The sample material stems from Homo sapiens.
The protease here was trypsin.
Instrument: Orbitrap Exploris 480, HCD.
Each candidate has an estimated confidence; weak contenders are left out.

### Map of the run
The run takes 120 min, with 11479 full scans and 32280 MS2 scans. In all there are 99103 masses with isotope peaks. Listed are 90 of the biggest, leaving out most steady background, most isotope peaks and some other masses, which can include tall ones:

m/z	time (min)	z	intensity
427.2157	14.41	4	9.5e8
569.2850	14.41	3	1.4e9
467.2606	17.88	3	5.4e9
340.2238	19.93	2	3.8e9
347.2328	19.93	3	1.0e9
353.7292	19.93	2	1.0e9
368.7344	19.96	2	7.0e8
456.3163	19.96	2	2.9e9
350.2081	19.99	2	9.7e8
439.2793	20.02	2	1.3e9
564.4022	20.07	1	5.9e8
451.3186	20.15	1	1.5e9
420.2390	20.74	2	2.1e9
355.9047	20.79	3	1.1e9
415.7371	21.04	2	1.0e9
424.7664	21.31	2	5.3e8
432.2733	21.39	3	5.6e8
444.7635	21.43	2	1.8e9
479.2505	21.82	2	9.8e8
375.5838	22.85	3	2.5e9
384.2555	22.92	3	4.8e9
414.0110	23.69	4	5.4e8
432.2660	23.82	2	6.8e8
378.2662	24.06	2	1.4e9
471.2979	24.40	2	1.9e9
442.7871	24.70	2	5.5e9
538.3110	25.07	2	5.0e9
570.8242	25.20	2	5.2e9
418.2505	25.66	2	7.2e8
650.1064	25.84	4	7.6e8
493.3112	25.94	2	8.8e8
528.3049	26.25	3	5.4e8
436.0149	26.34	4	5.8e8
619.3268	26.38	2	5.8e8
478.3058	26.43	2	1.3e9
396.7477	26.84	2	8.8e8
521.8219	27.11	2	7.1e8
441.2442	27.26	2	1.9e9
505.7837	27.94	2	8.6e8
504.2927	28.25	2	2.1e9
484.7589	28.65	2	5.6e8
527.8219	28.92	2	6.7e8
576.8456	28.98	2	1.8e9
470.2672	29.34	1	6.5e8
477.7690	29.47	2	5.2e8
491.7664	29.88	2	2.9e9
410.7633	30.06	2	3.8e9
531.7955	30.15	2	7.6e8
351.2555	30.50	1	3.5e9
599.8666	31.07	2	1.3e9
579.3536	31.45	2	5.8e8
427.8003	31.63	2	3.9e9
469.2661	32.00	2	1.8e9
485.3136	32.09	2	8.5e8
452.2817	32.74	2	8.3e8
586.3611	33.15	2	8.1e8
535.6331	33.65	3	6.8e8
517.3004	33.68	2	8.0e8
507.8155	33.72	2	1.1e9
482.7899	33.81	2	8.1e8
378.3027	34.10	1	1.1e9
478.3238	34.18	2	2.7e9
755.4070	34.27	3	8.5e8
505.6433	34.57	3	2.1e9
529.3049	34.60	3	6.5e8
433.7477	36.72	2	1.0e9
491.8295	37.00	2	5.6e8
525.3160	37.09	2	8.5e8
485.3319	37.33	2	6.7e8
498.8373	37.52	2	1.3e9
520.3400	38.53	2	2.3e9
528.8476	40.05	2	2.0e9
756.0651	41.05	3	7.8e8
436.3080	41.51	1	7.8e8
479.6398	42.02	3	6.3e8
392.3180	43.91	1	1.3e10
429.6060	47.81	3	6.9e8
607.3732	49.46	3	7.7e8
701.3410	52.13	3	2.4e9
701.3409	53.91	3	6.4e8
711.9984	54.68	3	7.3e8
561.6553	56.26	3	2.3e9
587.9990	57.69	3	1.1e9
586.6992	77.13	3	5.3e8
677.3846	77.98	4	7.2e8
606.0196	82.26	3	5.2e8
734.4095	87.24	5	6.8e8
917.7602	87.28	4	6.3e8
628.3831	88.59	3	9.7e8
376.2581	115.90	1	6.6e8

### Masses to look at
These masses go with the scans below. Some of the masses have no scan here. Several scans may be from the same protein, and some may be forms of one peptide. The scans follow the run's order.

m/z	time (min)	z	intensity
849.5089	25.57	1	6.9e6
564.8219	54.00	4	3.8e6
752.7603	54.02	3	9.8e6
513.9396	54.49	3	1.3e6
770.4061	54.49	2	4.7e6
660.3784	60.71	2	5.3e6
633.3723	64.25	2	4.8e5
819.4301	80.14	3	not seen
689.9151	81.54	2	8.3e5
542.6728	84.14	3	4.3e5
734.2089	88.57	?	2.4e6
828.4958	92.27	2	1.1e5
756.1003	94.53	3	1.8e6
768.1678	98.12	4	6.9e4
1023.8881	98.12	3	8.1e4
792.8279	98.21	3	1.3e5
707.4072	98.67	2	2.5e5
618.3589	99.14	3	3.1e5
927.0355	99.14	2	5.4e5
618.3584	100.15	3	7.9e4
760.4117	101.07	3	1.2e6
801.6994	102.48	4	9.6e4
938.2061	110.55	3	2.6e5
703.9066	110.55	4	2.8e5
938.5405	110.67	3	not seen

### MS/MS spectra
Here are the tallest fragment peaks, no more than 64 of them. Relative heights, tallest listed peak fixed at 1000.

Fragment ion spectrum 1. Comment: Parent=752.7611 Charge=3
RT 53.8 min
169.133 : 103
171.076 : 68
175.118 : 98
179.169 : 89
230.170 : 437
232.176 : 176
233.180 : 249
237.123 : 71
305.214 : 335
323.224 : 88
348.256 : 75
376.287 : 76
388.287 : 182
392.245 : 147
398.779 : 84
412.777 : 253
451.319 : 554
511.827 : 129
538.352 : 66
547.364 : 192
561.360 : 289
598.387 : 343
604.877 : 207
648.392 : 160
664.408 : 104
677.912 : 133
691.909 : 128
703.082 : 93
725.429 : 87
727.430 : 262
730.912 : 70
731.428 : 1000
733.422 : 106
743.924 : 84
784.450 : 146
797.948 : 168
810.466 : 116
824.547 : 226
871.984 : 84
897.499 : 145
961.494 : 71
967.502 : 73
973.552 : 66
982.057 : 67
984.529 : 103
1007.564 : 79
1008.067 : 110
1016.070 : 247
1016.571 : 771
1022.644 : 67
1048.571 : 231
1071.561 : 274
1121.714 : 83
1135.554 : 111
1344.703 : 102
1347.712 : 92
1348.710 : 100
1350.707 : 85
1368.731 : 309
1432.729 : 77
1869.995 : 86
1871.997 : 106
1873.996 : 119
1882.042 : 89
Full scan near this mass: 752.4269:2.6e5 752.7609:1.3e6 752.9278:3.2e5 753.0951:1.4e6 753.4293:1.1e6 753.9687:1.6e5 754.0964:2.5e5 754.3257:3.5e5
Leading candidate: [+304.2071]-SK[+304.2071]PTVSSSM[+15.9949]EFK[+304.2071]
Est. probability: 99%
Source protein: Apolipoprotein B-100 (APOB, P04114)
Matched peaks: 305.214 -> cleaved tag, 392.245 -> b1, 412.777 -> b2++, 451.319 -> y1, 511.827 -> b4++, 561.360 -> b5++, 598.387 -> y2, 604.877 -> b6++, 648.392 -> b7++, 691.909 -> b8++, 727.430 -> y3, 731.428 -> precursor-CH4SO+++, 810.466 -> y4-CH4SO, 824.547 -> b2, 897.499 -> y5-CH4SO, 961.494 -> y5, 984.529 -> y6-CH4SO, 1022.644 -> b4, 1071.561 -> y7-CH4SO, 1121.714 -> b5, 1135.554 -> y7, 1368.731 -> y10-CH4SO, 1432.729 -> y10

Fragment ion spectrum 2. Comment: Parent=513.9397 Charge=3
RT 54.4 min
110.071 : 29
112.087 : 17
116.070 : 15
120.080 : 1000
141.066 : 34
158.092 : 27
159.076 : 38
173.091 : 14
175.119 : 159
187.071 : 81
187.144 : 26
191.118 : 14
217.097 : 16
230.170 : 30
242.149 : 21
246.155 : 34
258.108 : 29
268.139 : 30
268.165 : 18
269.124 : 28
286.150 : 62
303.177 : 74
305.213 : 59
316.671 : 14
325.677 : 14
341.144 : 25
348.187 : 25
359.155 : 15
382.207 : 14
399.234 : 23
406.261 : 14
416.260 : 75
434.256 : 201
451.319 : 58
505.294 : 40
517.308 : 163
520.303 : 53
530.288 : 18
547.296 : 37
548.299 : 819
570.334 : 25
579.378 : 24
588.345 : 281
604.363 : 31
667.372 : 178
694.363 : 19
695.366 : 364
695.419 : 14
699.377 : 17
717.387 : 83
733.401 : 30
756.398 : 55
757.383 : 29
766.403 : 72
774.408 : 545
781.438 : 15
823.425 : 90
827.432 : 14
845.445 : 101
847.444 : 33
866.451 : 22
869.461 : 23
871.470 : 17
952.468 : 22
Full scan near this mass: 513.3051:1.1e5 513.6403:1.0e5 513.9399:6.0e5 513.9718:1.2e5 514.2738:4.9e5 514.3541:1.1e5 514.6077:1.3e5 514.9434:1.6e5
Leading candidate: [+304.2071]-ENFAGEATLQR
Est. probability: 99%
Source protein: Apolipoprotein B-100 (APOB, P04114)
Matched peaks: 112.087 -> imm R-NH3, 120.080 -> imm F, 158.092 -> y1-NH3, 159.076 -> int. GE-CO, 173.091 -> int. AT, 175.119 -> y1, 187.071 -> int. GE, 242.149 -> int. LQ, 258.108 -> int. AGE, 286.150 -> y2-NH3, 303.177 -> y2, 305.213 -> cleaved tag, 359.155 -> int. GEAT, 399.234 -> y3-NH3, 406.261 -> a1, 416.260 -> y3, 434.256 -> b1, 517.308 -> y4, 520.303 -> a2, 530.288 -> b2-H2O, 548.299 -> b2, 570.334 -> y5-H2O, 588.345 -> y5, 667.372 -> a3, 695.366 -> b3, 699.377 -> y6-H2O, 717.387 -> y6, 756.398 -> y7-H2O, 757.383 -> y7-NH3, 766.403 -> b4, 774.408 -> y7, 823.425 -> b5, 827.432 -> y8-H2O, 845.445 -> y8, 952.468 -> b6

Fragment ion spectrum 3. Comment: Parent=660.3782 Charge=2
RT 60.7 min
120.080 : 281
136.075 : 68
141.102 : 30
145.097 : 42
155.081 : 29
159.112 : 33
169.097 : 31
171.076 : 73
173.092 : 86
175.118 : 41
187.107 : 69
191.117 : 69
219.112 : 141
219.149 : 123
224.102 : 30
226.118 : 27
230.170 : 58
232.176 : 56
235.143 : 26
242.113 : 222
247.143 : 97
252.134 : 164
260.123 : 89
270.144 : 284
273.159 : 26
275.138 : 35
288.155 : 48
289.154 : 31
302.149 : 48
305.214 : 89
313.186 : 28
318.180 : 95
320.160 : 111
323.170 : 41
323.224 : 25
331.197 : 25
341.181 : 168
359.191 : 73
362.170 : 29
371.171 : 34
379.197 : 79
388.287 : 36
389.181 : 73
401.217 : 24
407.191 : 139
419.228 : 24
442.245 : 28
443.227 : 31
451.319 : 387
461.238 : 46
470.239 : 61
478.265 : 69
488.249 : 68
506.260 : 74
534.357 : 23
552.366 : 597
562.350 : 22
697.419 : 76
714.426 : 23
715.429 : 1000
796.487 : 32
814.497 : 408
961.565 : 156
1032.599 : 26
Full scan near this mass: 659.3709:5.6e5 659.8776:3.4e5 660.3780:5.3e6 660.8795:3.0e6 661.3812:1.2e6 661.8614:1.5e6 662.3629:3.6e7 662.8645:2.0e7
Leading candidate: VSTAFVYTK[+304.2071]
Est. probability: 99%
Source protein: Apolipoprotein B-100 (APOB, P04114)
Matched peaks: 120.080 -> imm F, 136.075 -> imm Y, 145.097 -> int. TA-CO, 155.081 -> int. TA-H2O, 159.112 -> a2, 169.097 -> b2-H2O, 173.092 -> int. TA, 187.107 -> b2, 191.117 -> int. AF-CO, 219.112 -> int. AF, 219.149 -> int. FV-CO, 242.113 -> int. STA-H2O, 247.143 -> int. FV, 260.123 -> int. STA, 270.144 -> b3-H2O, 288.155 -> b3, 302.149 -> int. TAF-H2O, 305.214 -> cleaved tag, 318.180 -> int. AFV, 320.160 -> int. TAF, 331.197 -> a4, 341.181 -> b4-H2O, 359.191 -> b4, 407.191 -> int. STAF, 419.228 -> int. TAFV, 451.319 -> y1, 478.265 -> a5, 488.249 -> b5-H2O, 506.260 -> b5, 534.357 -> y2-H2O, 552.366 -> y2, 697.419 -> y3-H2O, 715.429 -> y3, 796.487 -> y4-H2O, 814.497 -> y4, 961.565 -> y5, 1032.599 -> y6

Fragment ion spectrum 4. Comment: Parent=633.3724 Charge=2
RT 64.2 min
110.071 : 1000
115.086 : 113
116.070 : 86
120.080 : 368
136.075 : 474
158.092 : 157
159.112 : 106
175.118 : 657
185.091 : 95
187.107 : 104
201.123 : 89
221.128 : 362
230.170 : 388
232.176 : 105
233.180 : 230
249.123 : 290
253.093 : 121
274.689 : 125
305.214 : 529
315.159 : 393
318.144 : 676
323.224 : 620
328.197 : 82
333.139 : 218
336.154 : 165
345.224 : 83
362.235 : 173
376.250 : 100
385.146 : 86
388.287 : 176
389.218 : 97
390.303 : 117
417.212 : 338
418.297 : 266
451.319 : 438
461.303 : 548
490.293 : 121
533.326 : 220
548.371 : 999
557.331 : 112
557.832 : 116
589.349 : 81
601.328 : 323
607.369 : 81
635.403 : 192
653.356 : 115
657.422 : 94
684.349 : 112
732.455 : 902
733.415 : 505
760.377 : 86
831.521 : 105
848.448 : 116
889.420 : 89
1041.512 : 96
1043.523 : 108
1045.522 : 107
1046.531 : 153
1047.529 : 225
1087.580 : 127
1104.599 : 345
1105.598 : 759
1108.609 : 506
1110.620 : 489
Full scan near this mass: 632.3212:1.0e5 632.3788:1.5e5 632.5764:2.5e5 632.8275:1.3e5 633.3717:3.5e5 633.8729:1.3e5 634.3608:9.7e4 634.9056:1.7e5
Leading candidate: [+304.2071]-LDVTTSIGR
Est. probability: 90%
Source protein: Apolipoprotein B-100 (APOB, P04114)
Matched peaks: 158.092 -> y1-NH3, 175.118 -> y1, 305.214 -> cleaved tag, 328.197 -> y3-NH3, 345.224 -> y3, 390.303 -> a1, 418.297 -> b1, 533.326 -> b2, 733.415 -> y7, 848.448 -> y8

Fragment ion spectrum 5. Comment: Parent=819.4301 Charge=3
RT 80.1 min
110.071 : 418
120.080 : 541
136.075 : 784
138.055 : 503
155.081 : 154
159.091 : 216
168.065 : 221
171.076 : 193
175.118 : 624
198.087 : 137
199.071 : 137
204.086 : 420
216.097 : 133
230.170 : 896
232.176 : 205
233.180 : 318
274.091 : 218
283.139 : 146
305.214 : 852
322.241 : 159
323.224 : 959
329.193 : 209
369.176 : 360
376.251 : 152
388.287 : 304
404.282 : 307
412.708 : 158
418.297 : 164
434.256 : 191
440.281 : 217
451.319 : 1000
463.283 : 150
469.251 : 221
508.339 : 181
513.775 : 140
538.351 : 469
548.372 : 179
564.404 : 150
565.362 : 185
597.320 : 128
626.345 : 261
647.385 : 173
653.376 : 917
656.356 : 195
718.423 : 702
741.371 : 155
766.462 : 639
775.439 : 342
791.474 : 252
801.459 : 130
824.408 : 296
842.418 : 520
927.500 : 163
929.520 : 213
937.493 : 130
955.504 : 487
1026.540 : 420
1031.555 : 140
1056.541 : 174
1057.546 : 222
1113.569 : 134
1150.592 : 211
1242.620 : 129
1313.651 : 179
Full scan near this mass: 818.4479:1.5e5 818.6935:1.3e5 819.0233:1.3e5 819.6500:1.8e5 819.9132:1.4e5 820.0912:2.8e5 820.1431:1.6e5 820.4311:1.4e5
Leading candidate: [+304.2071]-EYSGTIASEANTYLNSK[+304.2071]
Est. probability: 99%
Source protein: Apolipoprotein B-100 (APOB, P04114)
Matched peaks: 136.075 -> imm Y, 305.214 -> cleaved tag, 434.256 -> b1, 451.319 -> y1, 538.351 -> y2, 597.320 -> b2, 656.356 -> a3, 741.371 -> b4, 824.408 -> b5-H2O, 842.418 -> b5, 937.493 -> b6-H2O, 955.504 -> b6, 1026.540 -> b7, 1113.569 -> b8, 1242.620 -> b9, 1313.651 -> b10

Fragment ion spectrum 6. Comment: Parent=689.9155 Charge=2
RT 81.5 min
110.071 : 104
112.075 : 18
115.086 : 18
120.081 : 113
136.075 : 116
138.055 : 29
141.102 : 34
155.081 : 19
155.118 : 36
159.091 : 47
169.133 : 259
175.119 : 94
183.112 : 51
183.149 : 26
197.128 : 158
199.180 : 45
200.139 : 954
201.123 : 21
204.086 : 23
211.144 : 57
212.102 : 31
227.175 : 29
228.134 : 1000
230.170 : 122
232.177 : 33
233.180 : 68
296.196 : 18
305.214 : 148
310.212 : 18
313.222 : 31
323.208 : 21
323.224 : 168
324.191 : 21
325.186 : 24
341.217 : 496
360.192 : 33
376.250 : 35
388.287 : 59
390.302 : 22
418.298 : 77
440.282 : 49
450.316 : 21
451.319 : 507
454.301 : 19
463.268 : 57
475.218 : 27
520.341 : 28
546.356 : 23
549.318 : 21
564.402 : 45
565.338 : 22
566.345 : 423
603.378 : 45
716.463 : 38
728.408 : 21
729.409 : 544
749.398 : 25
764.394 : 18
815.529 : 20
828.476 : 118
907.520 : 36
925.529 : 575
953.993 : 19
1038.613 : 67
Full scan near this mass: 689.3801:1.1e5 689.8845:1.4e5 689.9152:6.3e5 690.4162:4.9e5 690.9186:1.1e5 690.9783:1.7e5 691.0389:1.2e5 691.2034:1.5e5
Leading candidate: NIILPVYDK[+304.2071]
Est. probability: 99%
Source protein: Apolipoprotein B-100 (APOB, P04114)
Matched peaks: 136.075 -> imm Y, 169.133 -> int. PV-CO, 183.149 -> int. LP-CO, 197.128 -> int. PV, 199.180 -> int. II-CO, 200.139 -> a2, 211.144 -> int. LP, 227.175 -> int. II, 228.134 -> b2, 305.214 -> cleaved tag, 310.212 -> int. LPV, 313.222 -> a3, 323.208 -> b3-H2O, 324.191 -> b3-NH3, 341.217 -> b3, 360.192 -> int. PVY, 451.319 -> y1, 454.301 -> b4, 463.268 -> y5++, 475.218 -> int. PVYD, 549.318 -> y2-NH3, 566.345 -> y2, 729.409 -> y3, 828.476 -> y4, 907.520 -> y5-H2O, 925.529 -> y5, 1038.613 -> y6

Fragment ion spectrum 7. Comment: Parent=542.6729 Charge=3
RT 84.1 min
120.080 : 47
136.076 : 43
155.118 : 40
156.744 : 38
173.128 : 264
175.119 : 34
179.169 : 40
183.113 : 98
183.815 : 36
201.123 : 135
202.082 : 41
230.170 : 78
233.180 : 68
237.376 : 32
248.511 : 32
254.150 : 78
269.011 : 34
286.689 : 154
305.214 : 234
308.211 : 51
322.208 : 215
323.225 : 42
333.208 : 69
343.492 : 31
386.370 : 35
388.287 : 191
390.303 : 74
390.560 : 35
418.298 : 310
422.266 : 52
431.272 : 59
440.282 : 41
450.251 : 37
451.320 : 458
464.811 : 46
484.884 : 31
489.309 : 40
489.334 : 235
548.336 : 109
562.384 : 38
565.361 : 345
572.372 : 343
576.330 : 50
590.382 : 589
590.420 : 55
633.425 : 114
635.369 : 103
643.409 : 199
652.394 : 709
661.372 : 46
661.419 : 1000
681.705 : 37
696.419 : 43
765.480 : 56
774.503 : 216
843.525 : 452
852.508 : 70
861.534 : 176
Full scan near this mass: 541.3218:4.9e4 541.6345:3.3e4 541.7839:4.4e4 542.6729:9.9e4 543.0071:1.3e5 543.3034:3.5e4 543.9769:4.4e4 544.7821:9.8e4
Leading candidate: [+304.2071]-LATALSLSNK[+304.2071]
Est. probability: 99%
Source protein: Apolipoprotein B-100 (APOB, P04114)
Matched peaks: 173.128 -> int. LS-CO, 183.113 -> int. LS-H2O, 201.123 -> int. LS, 202.082 -> int. SN, 305.214 -> cleaved tag, 390.303 -> a1, 418.298 -> b1, 451.320 -> y1, 489.334 -> b2, 548.336 -> y2-NH3, 562.384 -> a3, 565.361 -> y2, 572.372 -> b3-H2O, 590.382 -> b3, 633.425 -> a4, 635.369 -> y3-NH3, 643.409 -> b4-H2O, 652.394 -> y3, 661.419 -> b4, 765.480 -> y4, 774.503 -> b5, 843.525 -> b6-H2O, 852.508 -> y5, 861.534 -> b6

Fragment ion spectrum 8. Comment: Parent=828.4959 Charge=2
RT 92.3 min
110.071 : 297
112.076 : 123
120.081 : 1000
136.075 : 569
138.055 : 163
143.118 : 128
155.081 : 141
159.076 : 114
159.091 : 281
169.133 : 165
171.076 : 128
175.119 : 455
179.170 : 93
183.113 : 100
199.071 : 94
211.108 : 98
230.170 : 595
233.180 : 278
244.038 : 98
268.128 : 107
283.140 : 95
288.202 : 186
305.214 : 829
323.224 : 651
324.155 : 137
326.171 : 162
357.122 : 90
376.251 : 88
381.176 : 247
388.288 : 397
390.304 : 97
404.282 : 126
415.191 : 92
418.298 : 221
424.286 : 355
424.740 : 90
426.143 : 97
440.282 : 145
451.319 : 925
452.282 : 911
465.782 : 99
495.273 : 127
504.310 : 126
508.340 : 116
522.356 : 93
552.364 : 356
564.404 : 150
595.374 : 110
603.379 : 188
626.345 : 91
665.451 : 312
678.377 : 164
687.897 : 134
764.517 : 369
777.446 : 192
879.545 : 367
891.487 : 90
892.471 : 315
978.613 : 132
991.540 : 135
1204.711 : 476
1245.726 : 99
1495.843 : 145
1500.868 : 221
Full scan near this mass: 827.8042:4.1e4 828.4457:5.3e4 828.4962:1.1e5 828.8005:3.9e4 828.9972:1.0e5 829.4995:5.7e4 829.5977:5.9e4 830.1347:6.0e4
Leading candidate: [+304.2071]-FPEVDVLTK[+304.2071]
Est. probability: 99%
Source protein: Apolipoprotein B-100 (APOB, P04114)
Matched peaks: 120.081 -> imm F, 305.214 -> cleaved tag, 326.171 -> int. PEV, 424.286 -> a1, 451.319 -> y1, 452.282 -> b1, 552.364 -> y2, 665.451 -> y3, 678.377 -> b3, 764.517 -> y4, 777.446 -> b4, 879.545 -> y5, 892.471 -> b5, 978.613 -> y6, 991.540 -> b6, 1204.711 -> y8

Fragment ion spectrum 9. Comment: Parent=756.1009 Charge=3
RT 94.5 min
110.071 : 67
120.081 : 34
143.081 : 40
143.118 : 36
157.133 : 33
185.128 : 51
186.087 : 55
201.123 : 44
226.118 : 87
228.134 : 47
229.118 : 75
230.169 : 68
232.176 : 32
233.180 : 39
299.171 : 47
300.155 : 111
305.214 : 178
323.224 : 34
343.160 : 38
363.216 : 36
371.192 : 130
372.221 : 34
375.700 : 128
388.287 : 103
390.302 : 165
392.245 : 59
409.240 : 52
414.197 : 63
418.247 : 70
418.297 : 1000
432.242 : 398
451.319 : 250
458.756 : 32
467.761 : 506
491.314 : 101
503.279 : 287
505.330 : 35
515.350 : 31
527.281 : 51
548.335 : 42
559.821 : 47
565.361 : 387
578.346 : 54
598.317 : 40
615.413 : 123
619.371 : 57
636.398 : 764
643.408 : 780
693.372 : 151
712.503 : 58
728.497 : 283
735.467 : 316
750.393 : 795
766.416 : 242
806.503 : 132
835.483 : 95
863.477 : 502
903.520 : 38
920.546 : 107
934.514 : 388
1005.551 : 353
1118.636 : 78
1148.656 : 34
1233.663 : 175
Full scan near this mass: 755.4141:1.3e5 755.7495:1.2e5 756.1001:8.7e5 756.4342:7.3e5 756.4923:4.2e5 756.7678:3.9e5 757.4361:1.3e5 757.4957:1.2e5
Leading candidate: [+304.2071]-SVSDGIAALDLNAVANK[+304.2071]
Est. probability: 99%
Source protein: Apolipoprotein B-100 (APOB, P04114)
Matched peaks: 143.081 -> int. AA, 157.133 -> int. IA-CO, 185.128 -> int. IA, 186.087 -> int. NA, 201.123 -> int. LD-CO, 228.134 -> int. LN, 229.118 -> int. LD, 299.171 -> int. LNA, 300.155 -> int. ALD, 305.214 -> cleaved tag, 343.160 -> int. DLN, 371.192 -> int. AALD, 392.245 -> b1, 414.197 -> int. DLNA, 451.319 -> y1, 491.314 -> b2, 548.335 -> y2-NH3, 565.361 -> y2, 578.346 -> b3, 619.371 -> y3-NH3, 636.398 -> y3, 693.372 -> b4, 735.467 -> y4, 750.393 -> b5, 806.503 -> y5, 835.483 -> a6, 863.477 -> b6, 903.520 -> y6-NH3, 920.546 -> y6, 934.514 -> b7, 1005.551 -> b8, 1118.636 -> b9, 1148.656 -> y8, 1233.663 -> b10

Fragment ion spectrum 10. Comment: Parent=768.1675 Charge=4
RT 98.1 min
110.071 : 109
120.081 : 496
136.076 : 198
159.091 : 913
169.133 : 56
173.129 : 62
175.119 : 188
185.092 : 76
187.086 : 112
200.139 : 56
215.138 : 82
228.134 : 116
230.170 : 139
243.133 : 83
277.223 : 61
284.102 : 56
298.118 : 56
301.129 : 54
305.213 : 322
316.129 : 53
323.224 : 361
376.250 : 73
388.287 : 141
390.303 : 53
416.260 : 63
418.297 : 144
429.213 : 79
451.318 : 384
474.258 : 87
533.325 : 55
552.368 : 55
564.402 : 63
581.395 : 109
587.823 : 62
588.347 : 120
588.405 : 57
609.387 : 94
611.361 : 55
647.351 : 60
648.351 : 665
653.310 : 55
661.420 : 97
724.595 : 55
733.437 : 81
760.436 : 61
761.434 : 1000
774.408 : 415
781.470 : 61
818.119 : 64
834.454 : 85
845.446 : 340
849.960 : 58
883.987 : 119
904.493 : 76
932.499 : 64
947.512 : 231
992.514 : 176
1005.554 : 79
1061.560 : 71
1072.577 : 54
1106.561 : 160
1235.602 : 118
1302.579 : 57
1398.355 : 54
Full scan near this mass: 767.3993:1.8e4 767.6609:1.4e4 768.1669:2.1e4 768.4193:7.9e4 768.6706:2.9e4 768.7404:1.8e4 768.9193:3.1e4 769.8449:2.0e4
Compared with scan 2, this peptide measures about 1529.84 Da heavier. Recurring here: scan 2's y1, y3, y5, y7 and y8.
Leading candidate: [+304.2071]-IDDIWNLEVK[+304.2071]ENFAGEATLQR
Est. probability: 99%
Source protein: Apolipoprotein B-100 (APOB, P04114)
Matched peaks: 120.081 -> imm F, 159.091 -> imm W, 175.119 -> y1, 200.139 -> int. NL-CO, 215.138 -> int. TL, 228.134 -> int. NL, 243.133 -> int. LE, 301.129 -> int. WN, 305.213 -> cleaved tag, 390.303 -> a1, 416.260 -> y3, 418.297 -> b1, 533.325 -> b2, 588.347 -> y5, 648.351 -> b3, 661.420 -> int. EVK[+304.2071], 733.437 -> a4, 761.434 -> b4, 774.408 -> y7, 834.454 -> y12++, 845.446 -> y8, 883.987 -> y13++, 947.512 -> b5, 992.514 -> y9, 1061.560 -> b6, 1106.561 -> y10, 1235.602 -> y11

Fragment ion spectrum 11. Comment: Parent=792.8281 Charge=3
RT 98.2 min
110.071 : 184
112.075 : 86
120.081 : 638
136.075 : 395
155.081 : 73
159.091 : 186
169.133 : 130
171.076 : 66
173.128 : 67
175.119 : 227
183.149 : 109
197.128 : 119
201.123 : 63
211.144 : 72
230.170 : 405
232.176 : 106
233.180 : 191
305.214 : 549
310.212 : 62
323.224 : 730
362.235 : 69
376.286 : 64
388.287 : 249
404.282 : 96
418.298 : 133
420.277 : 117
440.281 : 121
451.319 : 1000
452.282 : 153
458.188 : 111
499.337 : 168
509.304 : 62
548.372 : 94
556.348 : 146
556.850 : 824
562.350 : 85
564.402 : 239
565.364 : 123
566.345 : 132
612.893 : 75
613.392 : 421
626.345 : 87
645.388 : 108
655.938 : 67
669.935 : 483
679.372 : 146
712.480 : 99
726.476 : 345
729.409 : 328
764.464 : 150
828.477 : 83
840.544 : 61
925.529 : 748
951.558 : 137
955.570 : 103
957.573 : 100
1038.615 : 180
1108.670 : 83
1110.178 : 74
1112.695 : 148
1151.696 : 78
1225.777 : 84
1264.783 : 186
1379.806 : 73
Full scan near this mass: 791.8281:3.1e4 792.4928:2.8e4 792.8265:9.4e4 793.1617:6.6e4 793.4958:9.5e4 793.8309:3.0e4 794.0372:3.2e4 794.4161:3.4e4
Relative to scan 6, the neutral mass is about 997.65 Da heavier. Recurring here: that scan's y1, y2, y3, y4, y5 and y6. Shifted by that mass: scan 6's b2 to 1225.777 (b5 here).
Leading candidate: [+304.2071]-FLK[+304.2071]N[+0.9840]IILPVYDK[+304.2071]
Est. probability: 99%
Source protein: Apolipoprotein B-100 (APOB, P04114)
Matched peaks: 120.081 -> imm F, 136.075 -> imm Y, 169.133 -> int. PV-CO, 183.149 -> int. LP-CO, 197.128 -> int. PV, 211.144 -> int. LP, 305.214 -> cleaved tag, 310.212 -> int. LPV, 451.319 -> y1, 452.282 -> b1, 499.337 -> b3++, 556.850 -> b4++, 565.364 -> b2, 566.345 -> y2, 613.392 -> b5++, 669.935 -> b6++, 726.476 -> b7++, 729.409 -> y3, 828.477 -> y4, 925.529 -> y5, 1038.615 -> y6, 1112.695 -> b4, 1151.696 -> y7, 1225.777 -> b5, 1264.783 -> y8, 1379.806 -> y9

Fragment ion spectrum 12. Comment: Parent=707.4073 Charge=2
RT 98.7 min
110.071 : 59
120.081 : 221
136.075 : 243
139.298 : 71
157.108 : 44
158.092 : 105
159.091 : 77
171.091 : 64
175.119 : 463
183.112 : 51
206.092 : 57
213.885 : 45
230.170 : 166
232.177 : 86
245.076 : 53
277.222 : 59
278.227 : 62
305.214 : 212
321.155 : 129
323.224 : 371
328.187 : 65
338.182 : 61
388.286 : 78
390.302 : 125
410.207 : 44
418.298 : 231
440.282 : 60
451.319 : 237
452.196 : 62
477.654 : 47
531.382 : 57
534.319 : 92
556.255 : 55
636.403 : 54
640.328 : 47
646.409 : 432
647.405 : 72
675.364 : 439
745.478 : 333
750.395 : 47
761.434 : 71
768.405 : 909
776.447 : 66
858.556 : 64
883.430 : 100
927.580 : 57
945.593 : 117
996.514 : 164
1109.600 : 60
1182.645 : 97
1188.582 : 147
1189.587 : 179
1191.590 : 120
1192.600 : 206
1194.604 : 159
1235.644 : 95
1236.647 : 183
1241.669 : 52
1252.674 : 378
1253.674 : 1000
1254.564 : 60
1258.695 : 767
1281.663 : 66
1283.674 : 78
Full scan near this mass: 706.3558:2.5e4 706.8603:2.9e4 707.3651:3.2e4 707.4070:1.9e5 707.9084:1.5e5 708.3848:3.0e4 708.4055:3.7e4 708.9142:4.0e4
Leading candidate: [+304.2071]-LIDVISMYR
Est. probability: 99%
Source protein: Apolipoprotein B-100 (APOB, P04114)
Matched peaks: 136.075 -> imm Y, 157.108 -> y1-H2O, 158.092 -> y1-NH3, 175.119 -> y1, 305.214 -> cleaved tag, 321.155 -> y2-NH3, 328.187 -> int. IDV, 338.182 -> y2, 390.302 -> a1, 418.298 -> b1, 452.196 -> y3-NH3, 531.382 -> b2, 556.255 -> y4, 646.409 -> b3, 745.478 -> b4, 750.395 -> y6-H2O, 768.405 -> y6, 858.556 -> b5, 883.430 -> y7, 927.580 -> b6-H2O, 945.593 -> b6, 996.514 -> y8

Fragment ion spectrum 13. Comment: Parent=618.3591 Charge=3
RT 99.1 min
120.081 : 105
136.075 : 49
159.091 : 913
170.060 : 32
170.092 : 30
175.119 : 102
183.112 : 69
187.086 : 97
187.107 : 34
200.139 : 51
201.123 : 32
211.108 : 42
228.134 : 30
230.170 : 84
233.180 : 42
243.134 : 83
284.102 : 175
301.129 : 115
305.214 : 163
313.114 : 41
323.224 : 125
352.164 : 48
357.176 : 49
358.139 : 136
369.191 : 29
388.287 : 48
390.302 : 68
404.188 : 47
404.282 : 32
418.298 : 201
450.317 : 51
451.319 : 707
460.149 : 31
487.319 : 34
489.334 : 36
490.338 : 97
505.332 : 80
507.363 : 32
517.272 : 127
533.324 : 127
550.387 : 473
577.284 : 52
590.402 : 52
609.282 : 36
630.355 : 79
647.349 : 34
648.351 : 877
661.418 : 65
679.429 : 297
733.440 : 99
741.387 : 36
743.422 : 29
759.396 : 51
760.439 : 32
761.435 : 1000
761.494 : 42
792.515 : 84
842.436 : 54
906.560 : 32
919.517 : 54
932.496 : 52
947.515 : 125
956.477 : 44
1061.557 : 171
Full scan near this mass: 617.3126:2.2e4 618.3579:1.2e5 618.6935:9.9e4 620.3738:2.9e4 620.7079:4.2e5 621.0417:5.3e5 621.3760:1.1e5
Relative to scan 10, the neutral mass is about 1216.59 Da lighter. Shared peaks include that scan's b1, b2, b3, b4, b5 and b6.
Leading candidate: [+304.2071]-IDDIWNLEVK[+304.2071]
Est. probability: 99%
Source protein: Apolipoprotein B-100 (APOB, P04114)
Matched peaks: 159.091 -> imm W, 200.139 -> int. NL-CO, 228.134 -> int. NL, 243.134 -> int. LE, 301.129 -> int. WN, 305.214 -> cleaved tag, 357.176 -> int. NLE, 390.302 -> a1, 418.298 -> b1, 451.319 -> y1, 505.332 -> a2, 533.324 -> b2, 550.387 -> y2, 648.351 -> b3, 661.418 -> y3-H2O, 679.429 -> y3, 733.440 -> a4, 743.422 -> b4-H2O, 761.435 -> b4, 792.515 -> y4, 906.560 -> y5, 919.517 -> a5, 947.515 -> b5, 1061.557 -> b6

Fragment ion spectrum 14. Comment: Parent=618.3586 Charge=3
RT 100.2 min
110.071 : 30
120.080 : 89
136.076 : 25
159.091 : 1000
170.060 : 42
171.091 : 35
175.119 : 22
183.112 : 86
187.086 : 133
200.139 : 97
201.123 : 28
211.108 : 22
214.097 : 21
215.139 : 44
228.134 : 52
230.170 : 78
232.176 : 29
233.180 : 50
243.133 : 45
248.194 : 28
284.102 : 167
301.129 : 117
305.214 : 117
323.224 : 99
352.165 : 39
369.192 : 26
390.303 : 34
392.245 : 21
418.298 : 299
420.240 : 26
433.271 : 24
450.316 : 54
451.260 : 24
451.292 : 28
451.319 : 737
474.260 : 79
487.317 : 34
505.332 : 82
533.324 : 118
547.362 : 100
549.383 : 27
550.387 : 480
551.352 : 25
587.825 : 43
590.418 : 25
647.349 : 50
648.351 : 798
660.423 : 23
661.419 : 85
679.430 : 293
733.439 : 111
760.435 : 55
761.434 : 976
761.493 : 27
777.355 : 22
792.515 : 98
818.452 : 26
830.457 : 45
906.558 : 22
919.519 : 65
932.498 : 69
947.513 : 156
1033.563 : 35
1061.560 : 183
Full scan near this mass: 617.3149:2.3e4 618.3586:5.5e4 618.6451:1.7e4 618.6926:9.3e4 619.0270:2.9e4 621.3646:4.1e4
The same precursor as scan 13. The peaks in common include scan 13's b4, b5, b6, y1, y2, y3, y4 and y5.
Leading candidate: [+304.2071]-IDDIWNLEVK[+304.2071]
Est. probability: 99%
Source protein: Apolipoprotein B-100 (APOB, P04114)
Matched peaks: 159.091 -> imm W, 200.139 -> int. NL-CO, 215.139 -> int. LE-CO, 228.134 -> int. NL, 243.133 -> int. LE, 301.129 -> int. WN, 305.214 -> cleaved tag, 390.303 -> a1, 418.298 -> b1, 451.319 -> y1, 505.332 -> a2, 533.324 -> b2, 550.387 -> y2, 648.351 -> b3, 661.419 -> y3-H2O, 679.430 -> y3, 733.439 -> a4, 761.434 -> b4, 792.515 -> y4, 906.558 -> y5, 919.519 -> a5, 947.513 -> b5, 1033.563 -> a6, 1061.560 -> b6

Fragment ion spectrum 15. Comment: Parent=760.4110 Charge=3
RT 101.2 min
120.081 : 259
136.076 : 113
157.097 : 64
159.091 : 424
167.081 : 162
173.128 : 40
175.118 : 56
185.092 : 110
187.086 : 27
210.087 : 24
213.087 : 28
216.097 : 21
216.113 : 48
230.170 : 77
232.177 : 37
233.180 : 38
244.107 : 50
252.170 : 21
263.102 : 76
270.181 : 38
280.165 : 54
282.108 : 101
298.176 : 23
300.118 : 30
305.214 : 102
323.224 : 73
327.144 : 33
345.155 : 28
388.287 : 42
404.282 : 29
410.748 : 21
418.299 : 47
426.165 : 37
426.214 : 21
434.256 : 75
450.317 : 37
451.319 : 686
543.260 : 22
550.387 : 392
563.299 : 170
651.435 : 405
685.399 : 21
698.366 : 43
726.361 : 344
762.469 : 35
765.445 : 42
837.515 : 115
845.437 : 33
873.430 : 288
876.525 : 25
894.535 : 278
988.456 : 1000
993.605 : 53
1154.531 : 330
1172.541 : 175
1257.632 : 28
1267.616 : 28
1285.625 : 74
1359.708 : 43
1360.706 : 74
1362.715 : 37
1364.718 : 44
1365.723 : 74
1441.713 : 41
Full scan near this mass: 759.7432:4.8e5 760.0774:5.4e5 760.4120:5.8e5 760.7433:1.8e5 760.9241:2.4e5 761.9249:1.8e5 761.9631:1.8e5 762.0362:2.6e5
Leading candidate: [+304.2071]-EEYFDPSIVGWTVK[+304.2071] with an M+1 precursor
Est. probability: 99%
Source protein: Apolipoprotein B-100 (APOB, P04114)
Matched peaks: 120.081 -> imm F, 136.076 -> imm Y, 157.097 -> int. VG, 159.091 -> imm W, 167.081 -> int. PS-H2O, 185.092 -> int. PS, 213.087 -> int. DP, 216.113 -> int. GW-CO, 244.107 -> int. GW, 263.102 -> int. FD, 270.181 -> int. IVG, 280.165 -> int. PSI-H2O, 282.108 -> int. DPS-H2O, 298.176 -> int. PSI, 300.118 -> int. DPS, 305.214 -> cleaved tag, 327.144 -> int. GWT-H2O, 345.155 -> int. GWT, 410.748 -> y4-NH3++, 426.165 -> int. YFD, 434.256 -> b1, 451.319 -> y1, 550.387 -> y2, 563.299 -> b2, 651.435 -> y3, 698.366 -> a3, 726.361 -> b3, 837.515 -> y4, 845.437 -> a4, 873.430 -> b4, 876.525 -> y5-H2O, 894.535 -> y5, 988.456 -> b5, 993.605 -> y6, 1154.531 -> b7-H2O, 1172.541 -> b7, 1257.632 -> a8, 1267.616 -> b8-H2O, 1285.625 -> b8, 1441.713 -> b10

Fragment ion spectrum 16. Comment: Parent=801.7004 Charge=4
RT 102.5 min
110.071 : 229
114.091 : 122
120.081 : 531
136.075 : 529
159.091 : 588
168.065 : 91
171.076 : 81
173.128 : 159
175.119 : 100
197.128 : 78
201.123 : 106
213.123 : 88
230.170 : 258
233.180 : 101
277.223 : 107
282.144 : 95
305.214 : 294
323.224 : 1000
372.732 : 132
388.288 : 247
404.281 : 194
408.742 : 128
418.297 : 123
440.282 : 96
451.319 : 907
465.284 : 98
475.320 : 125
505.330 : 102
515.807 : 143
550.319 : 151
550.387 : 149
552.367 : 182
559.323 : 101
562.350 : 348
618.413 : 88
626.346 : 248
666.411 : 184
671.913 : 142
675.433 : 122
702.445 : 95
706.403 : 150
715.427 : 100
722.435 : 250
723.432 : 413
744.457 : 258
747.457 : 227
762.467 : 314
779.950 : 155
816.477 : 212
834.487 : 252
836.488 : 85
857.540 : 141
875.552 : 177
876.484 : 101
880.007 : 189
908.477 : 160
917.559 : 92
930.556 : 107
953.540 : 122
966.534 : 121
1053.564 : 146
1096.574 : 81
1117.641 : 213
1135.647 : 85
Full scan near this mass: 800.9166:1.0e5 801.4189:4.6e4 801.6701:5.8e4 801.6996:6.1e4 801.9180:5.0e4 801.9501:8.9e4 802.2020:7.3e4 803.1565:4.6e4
Leading candidate: [+304.2071]-LSLESLTSYFSIESSTK[+304.2071]GDVK[+304.2071]
Est. probability: 99%
Source protein: Apolipoprotein B-100 (APOB, P04114)
Matched peaks: 120.081 -> imm F, 136.075 -> imm Y, 305.214 -> cleaved tag, 418.297 -> b1, 451.319 -> y1, 505.330 -> b2, 550.387 -> y2, 618.413 -> b3, 671.913 -> y7++, 706.403 -> int. TK[+304.2071]GD, 715.427 -> y8++, 722.435 -> y4, 747.457 -> b4, 779.950 -> y9++, 816.477 -> b5-H2O, 834.487 -> b5, 836.488 -> y10++, 880.007 -> y11++, 953.540 -> y12++, 1117.641 -> b8-H2O, 1135.647 -> b8

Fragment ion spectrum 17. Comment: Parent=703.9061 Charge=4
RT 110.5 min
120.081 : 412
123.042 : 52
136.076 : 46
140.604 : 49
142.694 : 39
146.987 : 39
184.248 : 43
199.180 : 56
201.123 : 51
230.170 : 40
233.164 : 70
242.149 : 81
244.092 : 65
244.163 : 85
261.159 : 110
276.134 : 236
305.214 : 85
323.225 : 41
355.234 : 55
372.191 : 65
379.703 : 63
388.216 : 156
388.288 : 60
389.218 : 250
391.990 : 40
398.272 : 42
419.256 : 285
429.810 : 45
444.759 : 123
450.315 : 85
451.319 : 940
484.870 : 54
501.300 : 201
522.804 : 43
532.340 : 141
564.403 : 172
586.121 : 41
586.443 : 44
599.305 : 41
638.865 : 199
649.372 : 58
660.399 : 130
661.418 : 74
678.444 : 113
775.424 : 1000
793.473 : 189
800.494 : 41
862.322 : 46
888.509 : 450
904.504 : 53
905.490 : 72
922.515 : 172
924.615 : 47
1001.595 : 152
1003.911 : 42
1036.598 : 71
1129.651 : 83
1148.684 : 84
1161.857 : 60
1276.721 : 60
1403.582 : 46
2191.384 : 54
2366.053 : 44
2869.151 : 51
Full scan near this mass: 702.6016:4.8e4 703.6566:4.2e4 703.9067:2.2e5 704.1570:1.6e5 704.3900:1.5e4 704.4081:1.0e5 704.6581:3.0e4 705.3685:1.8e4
Leading candidate: [+304.2071]-NLQDLLQFIFQLIEDNIK[+304.2071]
Est. probability: 98%
Source protein: Apolipoprotein B-100 (APOB, P04114)
Matched peaks: 120.081 -> imm F, 233.164 -> int. FI-CO, 242.149 -> int. LQ, 244.092 -> int. QD, 261.159 -> int. FI, 276.134 -> int. QF, 305.214 -> cleaved tag, 355.234 -> int. LLQ, 389.218 -> int. LQF, 419.256 -> b1, 451.319 -> y1, 532.340 -> b2, 564.403 -> y2, 660.399 -> b3, 661.418 -> y3-NH3, 678.444 -> y3, 775.424 -> b4, 793.473 -> y4, 888.509 -> b5, 904.504 -> y5-H2O, 905.490 -> y5-NH3, 922.515 -> y5, 1001.595 -> b6, 1129.651 -> b7, 1148.684 -> y7, 1276.721 -> b8

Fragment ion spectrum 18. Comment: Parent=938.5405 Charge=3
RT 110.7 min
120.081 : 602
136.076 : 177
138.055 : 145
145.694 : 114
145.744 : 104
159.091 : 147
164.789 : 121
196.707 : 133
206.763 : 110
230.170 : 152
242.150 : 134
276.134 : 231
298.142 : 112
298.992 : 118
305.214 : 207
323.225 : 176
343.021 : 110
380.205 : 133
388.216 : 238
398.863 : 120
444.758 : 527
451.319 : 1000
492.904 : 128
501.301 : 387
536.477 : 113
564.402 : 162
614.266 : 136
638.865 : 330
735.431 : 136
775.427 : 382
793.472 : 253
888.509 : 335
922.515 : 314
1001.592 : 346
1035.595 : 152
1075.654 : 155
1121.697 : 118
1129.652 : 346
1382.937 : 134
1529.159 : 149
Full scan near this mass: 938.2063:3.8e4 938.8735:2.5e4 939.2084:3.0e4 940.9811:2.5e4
Leading candidate: [+304.2071]-NLQDLLQFIFQLIEDNIK[+304.2071] with an M+1 precursor
Est. probability: 98%
Source protein: Apolipoprotein B-100 (APOB, P04114)
Matched peaks: 120.081 -> imm F, 242.150 -> int. LQ, 276.134 -> int. QF, 305.214 -> cleaved tag, 451.319 -> y1, 564.402 -> y2, 775.427 -> b4, 793.472 -> y4, 888.509 -> b5, 922.515 -> y5, 1001.592 -> b6, 1035.595 -> y6, 1129.652 -> b7

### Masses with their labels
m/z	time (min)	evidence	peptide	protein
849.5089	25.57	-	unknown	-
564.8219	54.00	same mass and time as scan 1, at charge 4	[+304.2071]-SK[+304.2071]PTVSSSM[+15.9949]EFK[+304.2071]	APOB
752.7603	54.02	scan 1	[+304.2071]-SK[+304.2071]PTVSSSM[+15.9949]EFK[+304.2071]	APOB
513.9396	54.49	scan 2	[+304.2071]-ENFAGEATLQR	APOB
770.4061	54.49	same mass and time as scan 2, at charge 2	[+304.2071]-ENFAGEATLQR	APOB
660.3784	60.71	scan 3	VSTAFVYTK[+304.2071]	APOB
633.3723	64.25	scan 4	[+304.2071]-LDVTTSIGR	APOB
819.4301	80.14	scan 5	[+304.2071]-EYSGTIASEANTYLNSK[+304.2071]	APOB
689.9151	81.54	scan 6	NIILPVYDK[+304.2071]	APOB
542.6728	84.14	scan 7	[+304.2071]-LATALSLSNK[+304.2071]	APOB
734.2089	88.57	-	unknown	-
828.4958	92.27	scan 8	[+304.2071]-FPEVDVLTK[+304.2071]	APOB
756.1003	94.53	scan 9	[+304.2071]-SVSDGIAALDLNAVANK[+304.2071]	APOB
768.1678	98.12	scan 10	[+304.2071]-IDDIWNLEVK[+304.2071]ENFAGEATLQR	APOB
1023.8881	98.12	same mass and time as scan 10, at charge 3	[+304.2071]-IDDIWNLEVK[+304.2071]ENFAGEATLQR	APOB
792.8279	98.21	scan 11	[+304.2071]-FLK[+304.2071]N[+0.9840]IILPVYDK[+304.2071]	APOB
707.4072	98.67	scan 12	[+304.2071]-LIDVISMYR	APOB
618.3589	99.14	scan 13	[+304.2071]-IDDIWNLEVK[+304.2071]	APOB
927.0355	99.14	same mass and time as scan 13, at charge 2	[+304.2071]-IDDIWNLEVK[+304.2071]	APOB
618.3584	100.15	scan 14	[+304.2071]-IDDIWNLEVK[+304.2071]	APOB
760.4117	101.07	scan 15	[+304.2071]-EEYFDPSIVGWTVK[+304.2071] with an M+1 precursor	APOB
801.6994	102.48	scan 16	[+304.2071]-LSLESLTSYFSIESSTK[+304.2071]GDVK[+304.2071]	APOB
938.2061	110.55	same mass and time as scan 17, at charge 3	[+304.2071]-NLQDLLQFIFQLIEDNIK[+304.2071]	APOB
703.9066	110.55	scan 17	[+304.2071]-NLQDLLQFIFQLIEDNIK[+304.2071]	APOB
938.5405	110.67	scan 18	[+304.2071]-NLQDLLQFIFQLIEDNIK[+304.2071] with an M+1 precursor	APOB

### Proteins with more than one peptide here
- Scans 1, 2, 3, 4, 5, 6, 7, 8, 9, 10, 11, 12, 13, 14, 15, 16, 17 and 18: 16 peptides of Apolipoprotein B-100 (APOB, P04114). These scans cover residues 3395-3404, 3450-3461, 3481-3501, 3508-3524, 3538-3558, 3671-3682, 3690-3698, 3704-3712, 3791-3799, 3830-3846, 4262-4270, 4298-4315 and 4386-4399 of its 4563 residues.